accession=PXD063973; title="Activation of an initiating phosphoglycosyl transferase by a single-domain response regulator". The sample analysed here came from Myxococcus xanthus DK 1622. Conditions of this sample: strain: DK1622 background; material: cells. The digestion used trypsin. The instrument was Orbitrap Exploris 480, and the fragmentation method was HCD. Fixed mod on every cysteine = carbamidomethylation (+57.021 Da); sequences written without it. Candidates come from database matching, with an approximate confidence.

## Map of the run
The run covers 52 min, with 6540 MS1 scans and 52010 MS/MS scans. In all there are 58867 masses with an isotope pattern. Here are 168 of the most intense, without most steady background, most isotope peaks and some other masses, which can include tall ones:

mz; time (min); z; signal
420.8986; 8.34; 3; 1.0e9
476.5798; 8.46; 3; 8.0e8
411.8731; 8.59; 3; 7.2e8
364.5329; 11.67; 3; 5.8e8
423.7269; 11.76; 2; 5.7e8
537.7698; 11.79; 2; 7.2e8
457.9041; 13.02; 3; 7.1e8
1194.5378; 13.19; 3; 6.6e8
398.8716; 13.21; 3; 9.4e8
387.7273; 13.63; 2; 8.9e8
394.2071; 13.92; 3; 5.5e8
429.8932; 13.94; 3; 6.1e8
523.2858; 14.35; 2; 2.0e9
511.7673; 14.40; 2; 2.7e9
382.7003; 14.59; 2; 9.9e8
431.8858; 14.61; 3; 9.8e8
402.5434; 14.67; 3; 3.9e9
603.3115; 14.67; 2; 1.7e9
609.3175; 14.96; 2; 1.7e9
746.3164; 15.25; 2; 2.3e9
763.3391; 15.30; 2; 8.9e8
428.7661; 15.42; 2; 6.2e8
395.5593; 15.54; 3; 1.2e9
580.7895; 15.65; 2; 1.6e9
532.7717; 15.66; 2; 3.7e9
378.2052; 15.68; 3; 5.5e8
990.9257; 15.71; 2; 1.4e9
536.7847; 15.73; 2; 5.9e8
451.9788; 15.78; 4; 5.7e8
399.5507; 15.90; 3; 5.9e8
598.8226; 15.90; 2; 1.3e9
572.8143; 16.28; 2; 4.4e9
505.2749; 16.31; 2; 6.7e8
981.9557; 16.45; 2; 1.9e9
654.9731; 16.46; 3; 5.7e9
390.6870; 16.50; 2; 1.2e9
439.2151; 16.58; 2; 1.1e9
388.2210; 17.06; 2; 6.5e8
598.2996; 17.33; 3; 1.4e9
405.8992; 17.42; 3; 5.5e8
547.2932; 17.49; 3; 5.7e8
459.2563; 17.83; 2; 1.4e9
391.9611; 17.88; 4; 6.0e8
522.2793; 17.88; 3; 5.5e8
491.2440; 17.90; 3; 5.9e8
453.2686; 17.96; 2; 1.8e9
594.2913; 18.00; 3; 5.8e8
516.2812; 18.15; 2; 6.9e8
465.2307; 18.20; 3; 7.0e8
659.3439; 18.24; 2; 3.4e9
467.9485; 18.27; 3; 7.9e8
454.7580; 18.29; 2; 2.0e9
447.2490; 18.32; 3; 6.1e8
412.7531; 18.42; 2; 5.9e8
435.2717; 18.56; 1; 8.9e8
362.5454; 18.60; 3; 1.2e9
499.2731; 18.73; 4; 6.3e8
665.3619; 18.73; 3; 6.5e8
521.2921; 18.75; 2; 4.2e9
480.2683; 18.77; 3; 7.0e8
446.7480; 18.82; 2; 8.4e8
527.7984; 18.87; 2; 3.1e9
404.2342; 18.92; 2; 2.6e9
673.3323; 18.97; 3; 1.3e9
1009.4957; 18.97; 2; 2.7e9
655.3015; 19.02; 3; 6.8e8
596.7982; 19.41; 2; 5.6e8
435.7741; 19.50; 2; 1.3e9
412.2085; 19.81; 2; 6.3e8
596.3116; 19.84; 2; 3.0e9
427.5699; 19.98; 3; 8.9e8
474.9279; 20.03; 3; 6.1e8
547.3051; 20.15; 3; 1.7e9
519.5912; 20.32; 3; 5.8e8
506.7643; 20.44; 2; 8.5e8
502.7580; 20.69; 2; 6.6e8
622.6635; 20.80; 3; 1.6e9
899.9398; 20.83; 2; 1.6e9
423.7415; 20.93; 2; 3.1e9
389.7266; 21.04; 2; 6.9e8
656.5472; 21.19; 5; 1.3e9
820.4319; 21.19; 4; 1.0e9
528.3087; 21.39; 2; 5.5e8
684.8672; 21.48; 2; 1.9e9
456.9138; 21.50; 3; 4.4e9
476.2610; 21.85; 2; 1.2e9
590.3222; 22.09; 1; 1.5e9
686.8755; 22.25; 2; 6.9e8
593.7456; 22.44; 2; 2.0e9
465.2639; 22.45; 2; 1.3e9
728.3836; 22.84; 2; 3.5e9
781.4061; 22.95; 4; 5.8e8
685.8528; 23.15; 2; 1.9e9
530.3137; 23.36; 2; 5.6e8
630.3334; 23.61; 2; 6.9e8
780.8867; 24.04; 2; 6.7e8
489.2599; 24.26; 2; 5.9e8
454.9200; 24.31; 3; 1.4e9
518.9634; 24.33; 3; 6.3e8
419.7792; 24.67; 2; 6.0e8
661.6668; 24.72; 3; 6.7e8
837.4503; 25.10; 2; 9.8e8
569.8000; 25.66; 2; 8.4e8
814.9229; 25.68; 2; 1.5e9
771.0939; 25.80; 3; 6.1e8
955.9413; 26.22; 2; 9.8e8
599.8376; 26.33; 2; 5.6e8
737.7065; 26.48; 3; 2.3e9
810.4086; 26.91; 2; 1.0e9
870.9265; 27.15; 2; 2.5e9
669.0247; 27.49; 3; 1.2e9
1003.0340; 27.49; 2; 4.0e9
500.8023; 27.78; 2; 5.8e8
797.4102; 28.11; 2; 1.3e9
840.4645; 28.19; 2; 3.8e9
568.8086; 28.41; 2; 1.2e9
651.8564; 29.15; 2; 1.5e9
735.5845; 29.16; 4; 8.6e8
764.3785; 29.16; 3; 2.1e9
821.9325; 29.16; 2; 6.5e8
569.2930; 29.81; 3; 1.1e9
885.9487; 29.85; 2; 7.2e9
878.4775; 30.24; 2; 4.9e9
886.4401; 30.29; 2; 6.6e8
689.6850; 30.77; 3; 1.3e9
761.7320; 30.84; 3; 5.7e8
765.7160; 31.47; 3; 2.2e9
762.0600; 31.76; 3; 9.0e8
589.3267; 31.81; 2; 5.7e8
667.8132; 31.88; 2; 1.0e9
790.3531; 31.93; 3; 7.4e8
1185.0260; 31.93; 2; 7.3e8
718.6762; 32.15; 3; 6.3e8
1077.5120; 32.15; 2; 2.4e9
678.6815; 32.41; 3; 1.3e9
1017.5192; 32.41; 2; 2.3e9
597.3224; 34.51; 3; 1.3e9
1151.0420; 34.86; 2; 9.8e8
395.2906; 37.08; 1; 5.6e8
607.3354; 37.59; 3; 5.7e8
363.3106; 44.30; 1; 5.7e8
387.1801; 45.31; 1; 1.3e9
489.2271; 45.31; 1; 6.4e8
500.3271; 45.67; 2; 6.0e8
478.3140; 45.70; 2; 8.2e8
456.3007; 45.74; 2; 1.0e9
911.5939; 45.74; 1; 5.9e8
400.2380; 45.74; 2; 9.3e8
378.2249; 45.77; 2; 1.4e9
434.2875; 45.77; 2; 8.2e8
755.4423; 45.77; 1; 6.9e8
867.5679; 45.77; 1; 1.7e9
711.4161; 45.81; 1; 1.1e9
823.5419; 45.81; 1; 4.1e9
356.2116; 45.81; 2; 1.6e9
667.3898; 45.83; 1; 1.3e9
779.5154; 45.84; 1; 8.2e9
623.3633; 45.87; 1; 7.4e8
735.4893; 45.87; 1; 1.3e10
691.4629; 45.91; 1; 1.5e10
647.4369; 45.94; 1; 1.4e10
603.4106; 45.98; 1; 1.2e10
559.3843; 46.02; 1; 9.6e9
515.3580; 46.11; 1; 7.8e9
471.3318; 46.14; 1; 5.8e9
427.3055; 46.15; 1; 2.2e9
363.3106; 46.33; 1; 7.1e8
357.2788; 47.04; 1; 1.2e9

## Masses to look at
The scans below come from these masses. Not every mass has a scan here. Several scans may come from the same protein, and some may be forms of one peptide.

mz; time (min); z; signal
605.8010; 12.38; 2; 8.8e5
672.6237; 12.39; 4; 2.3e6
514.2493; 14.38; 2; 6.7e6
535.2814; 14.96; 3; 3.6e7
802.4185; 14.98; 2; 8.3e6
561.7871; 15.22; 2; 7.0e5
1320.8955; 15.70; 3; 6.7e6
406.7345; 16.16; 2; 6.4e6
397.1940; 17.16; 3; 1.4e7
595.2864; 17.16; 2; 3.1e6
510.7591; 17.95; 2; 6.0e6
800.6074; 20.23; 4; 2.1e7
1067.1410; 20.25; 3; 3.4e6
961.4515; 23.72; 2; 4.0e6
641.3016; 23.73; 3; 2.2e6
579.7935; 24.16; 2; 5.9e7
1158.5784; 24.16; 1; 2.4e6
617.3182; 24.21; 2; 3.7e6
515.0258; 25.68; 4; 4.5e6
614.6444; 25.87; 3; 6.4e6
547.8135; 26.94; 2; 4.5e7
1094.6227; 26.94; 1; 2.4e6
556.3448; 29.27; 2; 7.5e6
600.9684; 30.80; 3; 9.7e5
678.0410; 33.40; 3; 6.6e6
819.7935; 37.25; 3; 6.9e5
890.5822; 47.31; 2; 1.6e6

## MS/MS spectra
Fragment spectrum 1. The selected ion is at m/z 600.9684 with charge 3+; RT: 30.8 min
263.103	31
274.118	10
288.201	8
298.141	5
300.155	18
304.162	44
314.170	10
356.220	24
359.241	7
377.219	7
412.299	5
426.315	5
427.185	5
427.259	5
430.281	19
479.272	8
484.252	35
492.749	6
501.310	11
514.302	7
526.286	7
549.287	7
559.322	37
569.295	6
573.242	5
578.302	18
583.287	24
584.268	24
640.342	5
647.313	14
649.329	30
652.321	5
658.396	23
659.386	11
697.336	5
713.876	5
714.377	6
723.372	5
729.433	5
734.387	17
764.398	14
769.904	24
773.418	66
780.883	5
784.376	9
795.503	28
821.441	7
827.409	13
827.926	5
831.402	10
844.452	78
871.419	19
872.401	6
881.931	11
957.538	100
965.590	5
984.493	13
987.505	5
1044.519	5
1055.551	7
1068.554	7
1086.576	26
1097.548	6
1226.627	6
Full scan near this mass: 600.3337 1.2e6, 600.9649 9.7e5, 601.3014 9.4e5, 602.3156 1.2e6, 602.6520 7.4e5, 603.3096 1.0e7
Fragment ions: y4+ (484.252) | y5+ (647.313) | y6+ (784.376) | y7+ (871.419) | y8+ (984.493) | y8++ (492.749) | y9++ (549.287) | y10+ (1226.627) | y11++ (649.329) | y13++ (734.387) | y14++ (769.904) | y15++ (827.409) | b2+ (263.103) | int IAE (314.170) | int EII (356.220) | int IAEI (427.259)
Putative peptide: FDAGIAEIISHYPPDR (0.99)

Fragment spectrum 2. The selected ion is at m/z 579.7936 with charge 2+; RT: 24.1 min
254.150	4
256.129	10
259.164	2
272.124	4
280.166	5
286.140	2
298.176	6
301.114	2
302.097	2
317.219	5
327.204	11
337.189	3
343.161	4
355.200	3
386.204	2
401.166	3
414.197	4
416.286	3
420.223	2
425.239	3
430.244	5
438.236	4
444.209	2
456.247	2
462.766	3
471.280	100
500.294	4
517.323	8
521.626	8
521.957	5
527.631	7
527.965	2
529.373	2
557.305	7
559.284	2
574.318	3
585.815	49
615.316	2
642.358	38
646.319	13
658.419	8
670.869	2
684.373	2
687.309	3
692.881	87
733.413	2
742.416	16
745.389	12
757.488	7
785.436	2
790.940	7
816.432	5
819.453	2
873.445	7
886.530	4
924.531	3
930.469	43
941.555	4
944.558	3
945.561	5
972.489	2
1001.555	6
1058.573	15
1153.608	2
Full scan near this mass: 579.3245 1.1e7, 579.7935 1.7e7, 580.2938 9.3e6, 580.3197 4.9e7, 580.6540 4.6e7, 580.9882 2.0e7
Fragment ions: y3+ (430.244) | y4+ (559.284) | y5+ (646.319) | y6+ (745.389) | y7+ (816.432) | y8+ (873.445) | y9+ (930.469) | b3+ (286.140) | b4+ (343.161) | b5+ (414.197) | a5+ (386.204)
Putative peptide: DLGGAVSEWPK (0.99)
Probably co-isolated: TGPVTIGGDPLVDSVRR, 3+, precursor 580.32. Ions: b3+ (256.129) | b4+ (355.200) | b5+ (456.247) | y4+ (517.323) | y8+ (941.555)

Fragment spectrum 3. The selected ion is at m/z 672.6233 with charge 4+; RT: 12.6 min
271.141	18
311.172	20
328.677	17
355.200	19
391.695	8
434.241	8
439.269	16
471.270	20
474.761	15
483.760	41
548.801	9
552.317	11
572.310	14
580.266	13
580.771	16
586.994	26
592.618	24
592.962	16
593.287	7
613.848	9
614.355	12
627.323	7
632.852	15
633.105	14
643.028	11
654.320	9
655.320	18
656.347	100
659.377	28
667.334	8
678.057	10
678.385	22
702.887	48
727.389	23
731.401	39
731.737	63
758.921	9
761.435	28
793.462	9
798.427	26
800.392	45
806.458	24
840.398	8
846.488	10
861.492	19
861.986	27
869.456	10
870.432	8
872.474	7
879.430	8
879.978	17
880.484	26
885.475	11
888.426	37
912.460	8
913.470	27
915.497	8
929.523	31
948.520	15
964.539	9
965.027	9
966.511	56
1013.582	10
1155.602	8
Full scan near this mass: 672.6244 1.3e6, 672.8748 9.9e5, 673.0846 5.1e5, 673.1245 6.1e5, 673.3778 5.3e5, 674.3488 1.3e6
Fragment ions: nothing assigned
Putative peptide: none found

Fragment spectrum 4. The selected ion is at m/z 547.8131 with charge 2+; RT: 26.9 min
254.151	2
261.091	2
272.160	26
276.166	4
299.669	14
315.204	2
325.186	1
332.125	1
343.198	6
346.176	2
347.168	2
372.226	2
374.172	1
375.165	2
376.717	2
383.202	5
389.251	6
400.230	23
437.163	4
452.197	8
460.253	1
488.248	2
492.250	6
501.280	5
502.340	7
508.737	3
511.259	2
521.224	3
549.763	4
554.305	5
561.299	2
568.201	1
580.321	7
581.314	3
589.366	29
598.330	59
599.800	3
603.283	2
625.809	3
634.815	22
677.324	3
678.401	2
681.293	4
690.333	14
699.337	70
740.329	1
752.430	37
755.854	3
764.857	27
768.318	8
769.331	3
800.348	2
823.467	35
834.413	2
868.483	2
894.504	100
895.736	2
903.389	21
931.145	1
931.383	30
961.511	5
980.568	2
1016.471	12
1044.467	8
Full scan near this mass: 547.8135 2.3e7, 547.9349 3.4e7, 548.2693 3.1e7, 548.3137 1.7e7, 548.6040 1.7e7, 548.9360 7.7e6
Fragment ions: y2+ (276.166) | y3+ (389.251) | y5+ (589.366) | y6+ (752.430) | y6++ (376.717) | y7+ (823.467) | y8+ (894.504) | b3+ (272.160) | b4+ (343.198) | y3-NH3+ (372.226) | b3-H2O+ (254.151) | b4-H2O+ (325.186) | b5-H2O+ (488.248) | a4+ (315.204)
Putative peptide: SIAAYSLLTR (0.99)

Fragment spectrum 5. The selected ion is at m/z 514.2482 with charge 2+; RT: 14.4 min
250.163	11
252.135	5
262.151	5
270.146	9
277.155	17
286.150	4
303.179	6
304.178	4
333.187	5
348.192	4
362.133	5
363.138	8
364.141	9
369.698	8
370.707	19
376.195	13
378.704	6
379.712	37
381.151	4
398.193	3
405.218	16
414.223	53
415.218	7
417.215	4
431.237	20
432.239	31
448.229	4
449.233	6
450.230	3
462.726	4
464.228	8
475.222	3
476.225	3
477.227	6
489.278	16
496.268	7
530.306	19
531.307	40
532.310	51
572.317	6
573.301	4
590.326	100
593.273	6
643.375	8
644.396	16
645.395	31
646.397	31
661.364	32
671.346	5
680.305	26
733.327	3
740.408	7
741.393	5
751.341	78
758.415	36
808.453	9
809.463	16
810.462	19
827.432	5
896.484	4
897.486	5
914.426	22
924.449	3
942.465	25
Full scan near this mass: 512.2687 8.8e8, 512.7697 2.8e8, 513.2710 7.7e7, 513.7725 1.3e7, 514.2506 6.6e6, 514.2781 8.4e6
Fragment ions: y2+ (262.151) | y3+ (333.187) | y4+ (464.228) | y5+ (593.273) | y6+ (680.305) | y7+ (751.341) | b2+ (277.155) | b3+ (348.192) | y7-H2O+ (733.327) | b4-H2O+ (417.215)
Putative peptide: LYASEMASR (0.99)

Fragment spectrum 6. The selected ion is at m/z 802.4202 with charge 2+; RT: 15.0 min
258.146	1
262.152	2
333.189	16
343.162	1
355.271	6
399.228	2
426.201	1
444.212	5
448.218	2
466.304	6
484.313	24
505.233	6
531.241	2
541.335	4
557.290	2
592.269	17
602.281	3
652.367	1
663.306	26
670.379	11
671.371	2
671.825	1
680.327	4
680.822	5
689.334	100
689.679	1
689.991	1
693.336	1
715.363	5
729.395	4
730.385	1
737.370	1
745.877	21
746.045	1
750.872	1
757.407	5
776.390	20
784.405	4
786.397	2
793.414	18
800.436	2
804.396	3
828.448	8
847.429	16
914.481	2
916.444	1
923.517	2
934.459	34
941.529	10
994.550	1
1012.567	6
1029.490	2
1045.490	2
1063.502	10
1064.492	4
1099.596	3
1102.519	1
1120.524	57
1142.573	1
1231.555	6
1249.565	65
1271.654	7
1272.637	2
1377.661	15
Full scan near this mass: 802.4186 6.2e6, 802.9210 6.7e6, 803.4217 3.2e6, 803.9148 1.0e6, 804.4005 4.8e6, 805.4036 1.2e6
Fragment ions: y2+ (262.152) | y3+ (333.189) | y4+ (448.218) | y5+ (505.233) | y6+ (592.269) | y7+ (663.306) | y8+ (776.390) | y9+ (847.429) | y10+ (934.459) | y11+ (1063.502) | y12+ (1120.524) | y13+ (1249.565) | y14+ (1377.661) | y14++ (689.334) | y15++ (745.877) | b3+ (355.271) | b4+ (484.313) | b5+ (541.335) | b6+ (670.379) | b7+ (757.407) | b8+ (828.448) | b9+ (941.529) | b10+ (1012.567) | b11+ (1099.596) | b13+ (1271.654) | b15++ (715.363) | y10-H2O+ (916.444) | y11-H2O+ (1045.490) | y12-H2O+ (1102.519) | y13-H2O+ (1231.555) | y14-H2O++ (680.327) | y14-NH3++ (680.822) | y15-NH3++ (737.370) | b4-H2O+ (466.304) | b6-H2O+ (652.367) | b9-H2O+ (923.517) | b10-H2O+ (994.550) | precursor-H2O++ (793.414) | int KE (258.146) | int KEGE (444.212)
Putative peptide: LLKEGESALASGDASR (0.99)

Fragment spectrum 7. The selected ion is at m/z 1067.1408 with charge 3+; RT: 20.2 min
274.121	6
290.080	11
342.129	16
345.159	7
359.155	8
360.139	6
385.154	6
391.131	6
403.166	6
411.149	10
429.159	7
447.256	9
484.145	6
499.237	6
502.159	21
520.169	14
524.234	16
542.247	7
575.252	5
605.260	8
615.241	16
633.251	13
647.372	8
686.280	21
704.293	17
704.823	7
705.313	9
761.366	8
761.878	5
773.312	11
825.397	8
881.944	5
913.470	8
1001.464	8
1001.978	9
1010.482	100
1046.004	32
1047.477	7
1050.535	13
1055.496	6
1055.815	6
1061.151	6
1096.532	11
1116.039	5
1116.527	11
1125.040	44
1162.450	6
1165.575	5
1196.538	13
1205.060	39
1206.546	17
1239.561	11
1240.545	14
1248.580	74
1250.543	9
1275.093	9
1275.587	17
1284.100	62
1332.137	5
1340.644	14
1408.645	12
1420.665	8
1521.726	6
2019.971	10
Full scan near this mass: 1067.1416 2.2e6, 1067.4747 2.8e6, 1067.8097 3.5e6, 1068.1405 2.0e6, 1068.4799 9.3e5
Fragment ions: y4+ (447.256) | y6+ (647.372) | y8+ (913.470) | y9+ (1050.535) | y10+ (1165.575) | y12+ (1408.645) | y12++ (704.823) | y13+ (1521.726) | y13++ (761.366) | y14++ (825.397) | y15++ (881.944) | y17+ (2019.971) | y17++ (1010.482) | y18++ (1046.004) | y19++ (1096.532) | y20++ (1125.040) | y21++ (1205.060) | y22++ (1248.580) | y23++ (1284.100) | y24++ (1340.644) | y25++ (1420.665) | b3+ (360.139) | b4+ (520.169) | b5+ (633.251) | b6+ (704.293) | y17-H2O++ (1001.464) | y17-NH3++ (1001.978) | y20-H2O++ (1116.039) | y20-NH3++ (1116.527) | y21-NH3++ (1196.538) | y22-H2O++ (1239.561) | y23-H2O++ (1275.093) | y23-NH3++ (1275.587) | y24-NH3++ (1332.137) | b3-H2O+ (342.129) | b4-H2O+ (502.159) | b5-H2O+ (615.241) | b6-H2O+ (686.280) | b7-H2O+ (773.312) | b11-H2O+ (1162.450) | a5+ (605.260) | precursor-H2O+++ (1061.151) | int CL (274.121) | int EC (290.080) | int CLA (345.159) | int ECL-H2O (385.154) | int TEC (391.131) | int ECL (403.166) | int PCLQ (499.237)
Putative peptide: ETECLASCGTAPCLQINEDHHESLTQAK (0.99)

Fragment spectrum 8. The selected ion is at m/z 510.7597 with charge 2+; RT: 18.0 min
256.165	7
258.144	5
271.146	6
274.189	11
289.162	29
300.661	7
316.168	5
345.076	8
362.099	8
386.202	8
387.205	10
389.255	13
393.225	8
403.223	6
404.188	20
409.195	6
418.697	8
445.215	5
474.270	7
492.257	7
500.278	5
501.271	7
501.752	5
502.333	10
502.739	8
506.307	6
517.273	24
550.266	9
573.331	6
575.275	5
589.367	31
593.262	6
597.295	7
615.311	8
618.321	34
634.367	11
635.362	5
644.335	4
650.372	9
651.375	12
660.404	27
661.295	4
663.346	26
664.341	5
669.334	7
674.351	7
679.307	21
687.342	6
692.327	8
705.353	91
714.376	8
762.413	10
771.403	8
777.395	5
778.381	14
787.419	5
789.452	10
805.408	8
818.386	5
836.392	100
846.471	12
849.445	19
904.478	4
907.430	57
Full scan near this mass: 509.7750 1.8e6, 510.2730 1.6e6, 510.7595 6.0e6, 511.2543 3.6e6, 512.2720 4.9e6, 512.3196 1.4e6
Fragment ions: y3+ (289.162) | y4+ (404.188) | y5+ (517.273) | y6+ (618.321) | y7+ (705.353) | y8+ (836.392) | y8++ (418.697) | y9+ (907.430) | b3+ (316.168) | y6-H2O++ (300.661) | y7-H2O+ (687.342) | y8-H2O+ (818.386) | y9-H2O++ (445.215) | precursor-H2O++ (501.752)
Putative peptide: IAMSTLDGGR (0.99)

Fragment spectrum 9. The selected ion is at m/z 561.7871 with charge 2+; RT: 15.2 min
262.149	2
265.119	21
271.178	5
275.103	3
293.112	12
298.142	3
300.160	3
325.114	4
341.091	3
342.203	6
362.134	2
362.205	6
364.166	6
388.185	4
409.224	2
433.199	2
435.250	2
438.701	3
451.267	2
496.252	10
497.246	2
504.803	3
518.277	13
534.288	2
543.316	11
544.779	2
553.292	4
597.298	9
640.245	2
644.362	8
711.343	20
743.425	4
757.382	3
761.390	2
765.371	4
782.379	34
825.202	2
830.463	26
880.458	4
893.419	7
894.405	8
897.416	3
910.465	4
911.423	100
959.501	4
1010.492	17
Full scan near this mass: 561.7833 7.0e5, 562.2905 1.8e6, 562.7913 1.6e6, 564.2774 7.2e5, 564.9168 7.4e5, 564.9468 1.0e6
Fragment ions: y5+ (543.316) | y6+ (644.362) | y7+ (743.425) | y8+ (830.463) | y9+ (959.501) | b2+ (293.112) | b2-H2O+ (275.103) | b3-H2O+ (362.134) | a2+ (265.119) | int PEA (298.142)
Putative peptide: YESVTPEAVK (0.99)

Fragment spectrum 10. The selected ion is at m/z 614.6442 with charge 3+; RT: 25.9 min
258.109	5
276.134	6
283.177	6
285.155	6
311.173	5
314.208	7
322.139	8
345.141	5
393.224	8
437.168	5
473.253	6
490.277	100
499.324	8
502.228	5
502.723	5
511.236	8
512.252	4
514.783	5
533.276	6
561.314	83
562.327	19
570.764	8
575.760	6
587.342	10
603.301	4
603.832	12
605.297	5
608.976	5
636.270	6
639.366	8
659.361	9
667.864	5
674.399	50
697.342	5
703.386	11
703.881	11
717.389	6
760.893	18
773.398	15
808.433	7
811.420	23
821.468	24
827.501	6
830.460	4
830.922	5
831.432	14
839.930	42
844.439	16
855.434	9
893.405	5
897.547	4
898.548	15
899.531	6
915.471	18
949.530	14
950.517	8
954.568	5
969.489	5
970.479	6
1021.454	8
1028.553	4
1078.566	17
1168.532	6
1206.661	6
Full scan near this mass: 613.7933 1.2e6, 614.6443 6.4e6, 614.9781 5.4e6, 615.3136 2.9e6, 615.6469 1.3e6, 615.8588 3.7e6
Fragment ions: y3+ (393.224) | y4+ (490.277) | y5+ (561.314) | y6+ (674.399) | y7+ (821.468) | y8+ (949.530) | y9+ (1078.566) | y10+ (1206.661) | y10++ (603.832) | y11++ (667.864) | y12++ (703.386) | y13++ (760.893) | y14++ (811.420) | y15++ (839.930) | b3+ (322.139) | b4+ (437.168) | b6+ (636.270) | b8+ (893.405) | b9+ (1021.454) | b9++ (511.236) | b10+ (1168.532) | y4-NH3+ (473.253) | y15-H2O++ (830.922) | b9-H2O++ (502.228) | b9-NH3++ (502.723) | b10-H2O++ (575.760) | precursor-NH3+++ (608.976) | int EQ (258.109) | int QF (276.134) | int GTDA (345.141) | int KEQF (533.276)
Putative peptide: YGTDAQKEQFLAPFAR (0.99)

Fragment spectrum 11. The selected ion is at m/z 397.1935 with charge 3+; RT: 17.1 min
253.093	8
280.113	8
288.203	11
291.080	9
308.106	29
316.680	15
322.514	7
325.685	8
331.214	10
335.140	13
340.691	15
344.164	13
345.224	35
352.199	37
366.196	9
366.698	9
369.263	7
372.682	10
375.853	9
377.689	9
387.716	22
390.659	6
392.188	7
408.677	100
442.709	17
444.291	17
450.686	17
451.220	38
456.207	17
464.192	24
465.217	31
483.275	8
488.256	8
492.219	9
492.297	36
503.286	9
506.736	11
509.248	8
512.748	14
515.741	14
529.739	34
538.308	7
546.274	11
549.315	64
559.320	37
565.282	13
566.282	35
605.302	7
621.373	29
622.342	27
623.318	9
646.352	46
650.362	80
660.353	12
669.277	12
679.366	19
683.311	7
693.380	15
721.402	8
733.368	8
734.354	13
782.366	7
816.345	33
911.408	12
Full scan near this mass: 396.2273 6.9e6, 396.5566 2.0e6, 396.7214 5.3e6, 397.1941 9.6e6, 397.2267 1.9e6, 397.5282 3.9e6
Fragment ions: b2+ (308.106) | b6+ (816.345) | b6++ (408.677) | b7++ (465.217) | b8++ (529.739) | y8-H2O++ (512.748) | b5-H2O+ (683.311) | a2+ (280.113) | int QKHD (509.248)
Putative peptide: FCQKHDIEL (0.90)

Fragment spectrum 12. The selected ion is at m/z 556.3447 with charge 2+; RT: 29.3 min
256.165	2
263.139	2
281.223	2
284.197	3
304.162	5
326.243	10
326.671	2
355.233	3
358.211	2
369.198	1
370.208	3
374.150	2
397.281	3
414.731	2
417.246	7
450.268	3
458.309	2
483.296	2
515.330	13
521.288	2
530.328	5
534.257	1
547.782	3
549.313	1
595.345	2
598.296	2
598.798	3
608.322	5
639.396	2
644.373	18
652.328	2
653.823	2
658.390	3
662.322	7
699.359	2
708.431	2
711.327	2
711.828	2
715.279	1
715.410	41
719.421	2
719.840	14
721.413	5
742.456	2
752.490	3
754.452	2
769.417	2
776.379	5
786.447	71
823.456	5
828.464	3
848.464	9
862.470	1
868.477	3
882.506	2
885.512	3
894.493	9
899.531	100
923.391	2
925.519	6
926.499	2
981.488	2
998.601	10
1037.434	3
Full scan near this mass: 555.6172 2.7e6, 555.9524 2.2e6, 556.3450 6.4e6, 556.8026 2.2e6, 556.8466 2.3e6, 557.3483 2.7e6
Fragment ions: y2+ (304.162) | y3+ (417.246) | y4+ (530.328) | y5+ (644.373) | y6+ (715.410) | y6++ (358.211) | y7+ (786.447) | y8+ (899.531) | y8++ (450.268) | y9+ (998.601) | b3+ (326.243) | b4+ (397.281) | y7-NH3+ (769.417) | y8-NH3+ (882.506) | int IAA (256.165) | int VIA (284.197) | int VIAA (355.233) | int IAAN (370.208)
Putative peptide: IVIAANLLRE (0.99)

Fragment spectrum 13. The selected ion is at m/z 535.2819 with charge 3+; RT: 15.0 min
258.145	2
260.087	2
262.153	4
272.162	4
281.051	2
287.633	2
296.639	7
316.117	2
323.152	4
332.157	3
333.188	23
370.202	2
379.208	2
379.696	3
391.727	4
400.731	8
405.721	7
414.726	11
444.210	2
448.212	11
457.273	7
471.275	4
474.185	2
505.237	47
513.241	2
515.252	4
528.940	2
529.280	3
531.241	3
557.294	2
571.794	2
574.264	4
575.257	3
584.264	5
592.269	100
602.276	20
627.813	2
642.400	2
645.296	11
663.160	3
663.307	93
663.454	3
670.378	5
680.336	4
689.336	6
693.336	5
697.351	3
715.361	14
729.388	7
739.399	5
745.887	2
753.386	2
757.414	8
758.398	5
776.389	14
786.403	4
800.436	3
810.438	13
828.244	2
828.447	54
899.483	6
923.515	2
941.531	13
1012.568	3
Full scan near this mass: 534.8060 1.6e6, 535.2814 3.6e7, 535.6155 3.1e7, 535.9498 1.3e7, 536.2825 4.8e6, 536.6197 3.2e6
The same neutral mass as scan 6, in a different charge state and at about the same time. Shared peaks include scan 6's y2+, y3+, y4+, y5+, y6+, y7+, y8+ and y14++.
Fragment ions: y2+ (262.153) | y3+ (333.188) | y4+ (448.212) | y5+ (505.237) | y6+ (592.269) | y6++ (296.639) | y7+ (663.307) | y7++ (332.157) | y8+ (776.389) | y14++ (689.336) | b6+ (670.378) | b7+ (757.414) | b7++ (379.208) | b8+ (828.447) | b8++ (414.726) | b9+ (941.531) | b9++ (471.275) | b10+ (1012.568) | b15++ (715.361) | y6-H2O+ (574.264) | y6-H2O++ (287.633) | y7-H2O+ (645.296) | y7-H2O++ (323.152) | y8-H2O++ (379.696) | y14-H2O++ (680.336) | b7-H2O+ (739.399) | b7-H2O++ (370.202) | b8-H2O+ (810.438) | b8-H2O++ (405.721) | b9-H2O+ (923.515) | b13-NH3++ (627.813) | precursor-H2O+++ (529.280) | int KE (258.145) | int SGD (260.087) | int SAL (272.162) | int EGE (316.117) | int KEGE (444.210)
Putative peptide: LLKEGESALASGDASR (0.99)

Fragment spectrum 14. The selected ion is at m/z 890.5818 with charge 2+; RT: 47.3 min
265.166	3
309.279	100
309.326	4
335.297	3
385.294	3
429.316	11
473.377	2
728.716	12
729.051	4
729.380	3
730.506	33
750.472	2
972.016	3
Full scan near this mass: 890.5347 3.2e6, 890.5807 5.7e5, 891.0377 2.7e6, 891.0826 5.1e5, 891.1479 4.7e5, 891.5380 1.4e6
Fragment ions: nothing assigned
Putative peptide: no peptide assigned

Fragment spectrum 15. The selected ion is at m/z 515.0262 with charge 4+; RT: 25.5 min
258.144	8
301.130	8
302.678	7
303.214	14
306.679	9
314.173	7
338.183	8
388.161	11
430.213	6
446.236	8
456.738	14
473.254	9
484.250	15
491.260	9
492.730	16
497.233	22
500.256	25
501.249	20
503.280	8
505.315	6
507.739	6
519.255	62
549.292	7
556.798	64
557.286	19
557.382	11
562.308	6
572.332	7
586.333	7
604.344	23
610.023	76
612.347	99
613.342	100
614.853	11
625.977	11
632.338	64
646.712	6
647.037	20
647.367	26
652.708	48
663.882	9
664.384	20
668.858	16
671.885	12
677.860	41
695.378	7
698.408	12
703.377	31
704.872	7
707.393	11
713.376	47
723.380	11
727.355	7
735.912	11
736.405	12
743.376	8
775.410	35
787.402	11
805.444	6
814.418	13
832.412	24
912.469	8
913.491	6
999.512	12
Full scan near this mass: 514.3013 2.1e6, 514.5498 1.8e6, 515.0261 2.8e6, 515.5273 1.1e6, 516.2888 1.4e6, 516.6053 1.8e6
Fragment ions: y2+ (303.214) | y5+ (612.347) | y5++ (306.679) | y6+ (775.410) | y7+ (912.469) | y7++ (456.738) | y8+ (999.512) | y8++ (500.256) | y9++ (556.798) | y10++ (613.342) | y11++ (677.860) | y12++ (713.376) | y16++++ (446.236) | b5+ (519.255) | b6+ (632.338) | b7+ (703.377) | b8+ (832.412) | b9++ (473.254) | b13++ (723.380) | y10-H2O++ (604.344) | y11-H2O++ (668.858) | y12-NH3++ (704.872) | b5-H2O+ (501.249) | b8-H2O+ (814.418) | a5+ (491.260) | int HY (301.130) | int IAE (314.173) | int ISH (338.183) | int SHY (388.161)
Putative peptide: KFDAGIAEIISHYPPDRK (0.99)

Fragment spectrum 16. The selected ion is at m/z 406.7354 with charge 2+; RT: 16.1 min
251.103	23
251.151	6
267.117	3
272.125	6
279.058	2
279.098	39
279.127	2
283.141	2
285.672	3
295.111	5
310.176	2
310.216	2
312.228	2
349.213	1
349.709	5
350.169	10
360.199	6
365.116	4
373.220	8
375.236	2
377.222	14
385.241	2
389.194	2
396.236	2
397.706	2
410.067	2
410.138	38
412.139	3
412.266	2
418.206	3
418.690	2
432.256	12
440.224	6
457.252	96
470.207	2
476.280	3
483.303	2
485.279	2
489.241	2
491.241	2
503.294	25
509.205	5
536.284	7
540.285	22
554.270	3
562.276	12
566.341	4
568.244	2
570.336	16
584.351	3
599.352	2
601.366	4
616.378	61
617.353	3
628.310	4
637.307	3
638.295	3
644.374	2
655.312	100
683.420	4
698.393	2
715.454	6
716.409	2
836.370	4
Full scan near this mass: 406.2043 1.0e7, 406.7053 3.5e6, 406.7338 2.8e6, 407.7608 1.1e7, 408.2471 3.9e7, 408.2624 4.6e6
Fragment ions: y3+ (360.199) | y4+ (457.252) | y5+ (570.336) | y5++ (285.672) | y6+ (683.420) | y4-NH3+ (440.224) | int PNA (283.141)
Putative peptide: ELIPNAR (0.65); else something else (0.35)
Probably co-isolated: RAALATVYPTR, 3+, precursor 406.90. Ions: y3+ (373.220) | b4+ (412.266) | b5+ (483.303) | y4+ (536.284) | b6+ (584.351)

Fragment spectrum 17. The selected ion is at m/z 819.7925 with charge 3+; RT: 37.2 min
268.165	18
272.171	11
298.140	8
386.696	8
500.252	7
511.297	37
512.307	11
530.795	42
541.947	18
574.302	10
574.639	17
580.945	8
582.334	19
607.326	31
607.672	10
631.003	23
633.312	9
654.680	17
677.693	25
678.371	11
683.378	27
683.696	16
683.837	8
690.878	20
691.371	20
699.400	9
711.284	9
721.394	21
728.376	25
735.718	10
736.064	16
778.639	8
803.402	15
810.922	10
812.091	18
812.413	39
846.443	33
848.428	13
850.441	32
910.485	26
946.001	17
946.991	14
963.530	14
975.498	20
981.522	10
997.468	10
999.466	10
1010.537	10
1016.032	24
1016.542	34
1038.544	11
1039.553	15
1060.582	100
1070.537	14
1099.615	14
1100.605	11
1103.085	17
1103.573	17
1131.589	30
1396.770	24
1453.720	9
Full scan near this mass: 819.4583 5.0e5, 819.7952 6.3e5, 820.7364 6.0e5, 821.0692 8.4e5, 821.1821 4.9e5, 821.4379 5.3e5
Fragment ions: y6+ (721.394) | y7+ (850.441) | y8+ (963.530) | y9+ (1060.582) | y9++ (530.795) | y19++ (1038.544) | b3+ (268.165) | b11+ (1099.615) | b14+ (1396.770) | y13-NH3++ (728.376) | b18-NH3++ (910.485)
Putative peptide: APVLGIFGTKDPSIPLETVQAFR as its M+1 isotope (0.90)

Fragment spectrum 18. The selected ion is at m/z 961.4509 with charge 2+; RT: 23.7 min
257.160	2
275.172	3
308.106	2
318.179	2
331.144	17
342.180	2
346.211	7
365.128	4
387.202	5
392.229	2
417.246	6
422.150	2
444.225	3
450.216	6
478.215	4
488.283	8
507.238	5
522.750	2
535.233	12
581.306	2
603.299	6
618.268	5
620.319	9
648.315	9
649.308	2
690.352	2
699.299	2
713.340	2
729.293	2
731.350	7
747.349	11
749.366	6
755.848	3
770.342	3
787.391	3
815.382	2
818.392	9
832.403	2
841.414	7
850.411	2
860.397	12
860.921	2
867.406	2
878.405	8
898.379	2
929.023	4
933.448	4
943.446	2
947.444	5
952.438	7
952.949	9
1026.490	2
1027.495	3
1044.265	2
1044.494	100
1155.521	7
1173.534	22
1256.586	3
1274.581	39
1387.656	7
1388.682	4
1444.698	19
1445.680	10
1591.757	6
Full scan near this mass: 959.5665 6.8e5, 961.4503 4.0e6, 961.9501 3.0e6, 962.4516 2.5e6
Fragment ions: y2+ (275.172) | y3+ (346.211) | y4+ (417.246) | y5+ (488.283) | y6+ (603.299) | y7+ (690.352) | y9+ (818.392) | y10+ (947.444) | y11+ (1044.494) | y11++ (522.750) | y12+ (1173.534) | y13+ (1274.581) | y14+ (1387.656) | y15+ (1444.698) | y16+ (1591.757) | b3+ (331.144) | b4+ (478.215) | b5+ (535.233) | b6+ (648.315) | b7+ (749.366) | b8+ (878.405) | y2-H2O+ (257.160) | y11-H2O+ (1026.490) | y12-H2O+ (1155.521) | y13-H2O+ (1256.586) | y17-H2O++ (867.406) | b7-H2O+ (731.350) | b8-H2O+ (860.397) | a4+ (450.216) | a5+ (507.238) | a6+ (620.319) | a8+ (850.411) | precursor-H2O++ (952.438) | precursor-NH3++ (952.949) | int CF (308.106) | int FGL (318.179) | int GCF (365.128) | int GCFG (422.150)
Putative peptide: LGCFGLTEPEAGSDAAAQK (0.99)

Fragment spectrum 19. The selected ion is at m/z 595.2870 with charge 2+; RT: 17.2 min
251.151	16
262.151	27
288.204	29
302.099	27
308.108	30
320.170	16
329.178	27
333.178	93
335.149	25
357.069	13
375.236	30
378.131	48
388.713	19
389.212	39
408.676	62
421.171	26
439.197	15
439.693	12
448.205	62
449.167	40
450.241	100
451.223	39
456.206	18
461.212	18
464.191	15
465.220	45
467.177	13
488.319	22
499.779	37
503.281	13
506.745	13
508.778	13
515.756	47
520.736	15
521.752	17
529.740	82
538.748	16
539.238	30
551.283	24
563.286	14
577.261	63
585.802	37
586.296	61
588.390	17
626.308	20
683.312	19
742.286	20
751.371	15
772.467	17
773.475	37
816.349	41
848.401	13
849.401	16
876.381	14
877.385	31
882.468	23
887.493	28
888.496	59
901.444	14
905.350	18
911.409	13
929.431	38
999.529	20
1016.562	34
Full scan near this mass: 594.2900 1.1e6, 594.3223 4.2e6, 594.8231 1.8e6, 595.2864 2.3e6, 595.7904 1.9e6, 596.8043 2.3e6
The same neutral mass as scan 11, at another charge and at about the same time. The peaks in common include that scan's b2+, b6+, b6++, b7++ and b8++.
Fragment ions: y5+ (626.308) | y7+ (882.468) | y8++ (521.752) | b2+ (308.108) | b6+ (816.349) | b6++ (408.676) | b7+ (929.431) | b7++ (465.220) | b8++ (529.740) | b5-H2O+ (683.312) | b7-H2O+ (911.409) | b7-H2O++ (456.206) | b8-H2O++ (520.736)
Putative peptide: FCQKHDIEL (0.99)

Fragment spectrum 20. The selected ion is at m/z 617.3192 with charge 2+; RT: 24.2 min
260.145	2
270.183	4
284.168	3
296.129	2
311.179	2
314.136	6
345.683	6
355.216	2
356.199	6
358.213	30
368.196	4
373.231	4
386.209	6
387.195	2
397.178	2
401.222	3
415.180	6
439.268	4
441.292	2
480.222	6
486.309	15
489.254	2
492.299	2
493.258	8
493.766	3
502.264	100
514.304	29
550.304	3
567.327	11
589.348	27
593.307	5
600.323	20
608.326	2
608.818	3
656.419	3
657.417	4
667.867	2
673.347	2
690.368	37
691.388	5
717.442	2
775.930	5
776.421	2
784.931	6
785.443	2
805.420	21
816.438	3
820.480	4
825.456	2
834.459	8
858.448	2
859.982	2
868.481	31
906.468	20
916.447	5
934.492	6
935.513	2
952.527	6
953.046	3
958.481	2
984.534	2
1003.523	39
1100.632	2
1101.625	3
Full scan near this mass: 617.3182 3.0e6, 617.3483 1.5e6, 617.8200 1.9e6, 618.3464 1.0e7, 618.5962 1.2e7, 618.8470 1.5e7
Fragment ions: y4+ (492.299) | y5+ (589.348) | y7+ (805.420) | y8+ (906.468) | y9+ (1003.523) | y9++ (502.264) | y9-H2O++ (493.258) | int PTD (314.136) | int PTDT (415.180)
Putative peptide: MVPTDTPGFIR (0.99)

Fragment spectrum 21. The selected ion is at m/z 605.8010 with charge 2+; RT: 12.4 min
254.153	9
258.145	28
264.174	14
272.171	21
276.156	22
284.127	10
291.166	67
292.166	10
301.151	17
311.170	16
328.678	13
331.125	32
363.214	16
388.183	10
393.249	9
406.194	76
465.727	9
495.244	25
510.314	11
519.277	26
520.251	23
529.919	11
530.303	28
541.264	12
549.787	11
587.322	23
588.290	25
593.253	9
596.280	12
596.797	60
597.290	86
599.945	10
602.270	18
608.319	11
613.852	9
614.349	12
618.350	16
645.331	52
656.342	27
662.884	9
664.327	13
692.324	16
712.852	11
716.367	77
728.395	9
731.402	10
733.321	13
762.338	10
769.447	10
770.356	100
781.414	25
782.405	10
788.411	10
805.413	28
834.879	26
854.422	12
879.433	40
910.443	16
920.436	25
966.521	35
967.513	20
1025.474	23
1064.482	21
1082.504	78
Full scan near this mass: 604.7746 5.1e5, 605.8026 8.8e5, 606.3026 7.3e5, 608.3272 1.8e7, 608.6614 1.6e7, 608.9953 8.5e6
Fragment ions: y3+ (291.166) | y4+ (406.194) | y5+ (519.277) | y6+ (618.350) | y7+ (781.414) | y8+ (910.443) | y9+ (1025.474) | y10+ (1082.504) | b3+ (301.151) | b5+ (593.253) | b6+ (692.324) | b7+ (805.413) | b8+ (920.436) | b10+ (1064.482) | y4-H2O+ (388.183) | b3-NH3+ (284.127) | a6+ (664.327) | precursor-H2O++ (596.797) | precursor-NH3++ (597.290)
Putative peptide: KGDEYVIN[Deamidated]GSK (0.99)

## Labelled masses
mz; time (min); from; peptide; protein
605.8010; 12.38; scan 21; KGDEYVIN[Deamidated]GSK; Cyclohexane-1-carbonyl-CoA dehydrogenase (Q1D5U4)
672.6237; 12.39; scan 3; unknown; -
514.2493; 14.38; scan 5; LYASEMASR; Cyclohexane-1-carbonyl-CoA dehydrogenase (Q1D5U4)
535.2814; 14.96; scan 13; LLKEGESALASGDASR; Serine/threonine protein kinase (Q1CZ59)
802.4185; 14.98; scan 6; LLKEGESALASGDASR; Serine/threonine protein kinase (Q1CZ59)
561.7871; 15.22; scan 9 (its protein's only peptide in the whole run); YESVTPEAVK; Peptidase M16 (A0AAE6FU87) (rests on one peptide)
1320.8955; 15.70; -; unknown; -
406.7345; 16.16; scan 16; ELIPNAR (uncertain); Cyclohexane-1-carbonyl-CoA dehydrogenase (Q1D5U4), if the peptide is right
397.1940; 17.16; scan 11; FCQKHDIEL; Serine/threonine protein kinase (Q1CZ59)
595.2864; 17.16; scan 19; FCQKHDIEL; Serine/threonine protein kinase (Q1CZ59)
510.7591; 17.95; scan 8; IAMSTLDGGR; Cyclohexane-1-carbonyl-CoA dehydrogenase (Q1D5U4)
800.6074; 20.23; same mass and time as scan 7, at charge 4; ETECLASCGTAPCLQINEDHHESLTQAK; NADH dehydrogenase I, E subunit (Q1DDC7)
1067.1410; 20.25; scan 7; ETECLASCGTAPCLQINEDHHESLTQAK; NADH dehydrogenase I, E subunit (Q1DDC7)
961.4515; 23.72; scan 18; LGCFGLTEPEAGSDAAAQK; Cyclohexane-1-carbonyl-CoA dehydrogenase (Q1D5U4)
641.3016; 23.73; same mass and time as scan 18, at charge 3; LGCFGLTEPEAGSDAAAQK; Cyclohexane-1-carbonyl-CoA dehydrogenase (Q1D5U4)
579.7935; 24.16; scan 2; DLGGAVSEWPK; Serine/threonine protein kinase (Q1CZ59)
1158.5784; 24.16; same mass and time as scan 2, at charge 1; DLGGAVSEWPK; Serine/threonine protein kinase (Q1CZ59)
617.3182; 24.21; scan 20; MVPTDTPGFIR; Cyclohexane-1-carbonyl-CoA dehydrogenase (Q1D5U4)
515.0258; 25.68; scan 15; KFDAGIAEIISHYPPDRK; NADH dehydrogenase I, E subunit (Q1DDC7)
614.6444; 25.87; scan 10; YGTDAQKEQFLAPFAR; Cyclohexane-1-carbonyl-CoA dehydrogenase (Q1D5U4)
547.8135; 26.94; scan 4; SIAAYSLLTR; Serine/threonine protein kinase (Q1CZ59)
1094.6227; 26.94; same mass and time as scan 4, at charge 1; SIAAYSLLTR; Serine/threonine protein kinase (Q1CZ59)
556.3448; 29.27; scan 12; IVIAANLLRE; Cyclohexane-1-carbonyl-CoA dehydrogenase (Q1D5U4)
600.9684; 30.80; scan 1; FDAGIAEIISHYPPDR; NADH dehydrogenase I, E subunit (Q1DDC7)
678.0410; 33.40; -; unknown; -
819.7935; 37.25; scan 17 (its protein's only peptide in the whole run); APVLGIFGTKDPSIPLETVQAFR as its M+1 isotope; Dienelactone hydrolase family protein (Q1CWK1) (rests on one peptide)
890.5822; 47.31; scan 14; unknown; -

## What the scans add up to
- Scans 1, 7 and 15: 3 peptides of NADH dehydrogenase I, E subunit (MXAN_1086, Q1DDC7). These scans cover residues 13-30 and 126-153 of its 162 residues.
- Scans 2, 4, 6, 11, 13 and 19: 4 peptides of Serine/threonine protein kinase (MXAN_6183, Q1CZ59). These scans cover residues 596-611, 625-634, 641-651 and 663-671 of its 671 residues.
- Scans 5, 8, 10, 12, 18, 20 and 21: 7 peptides of Cyclohexane-1-carbonyl-CoA dehydrogenase (MXAN_3797, Q1D5U4). These scans cover residues 101-116, 120-138, 144-154, 185-195, 234-243, 321-329 and 371-380 of its 380 residues. Scan 16 may belong here too.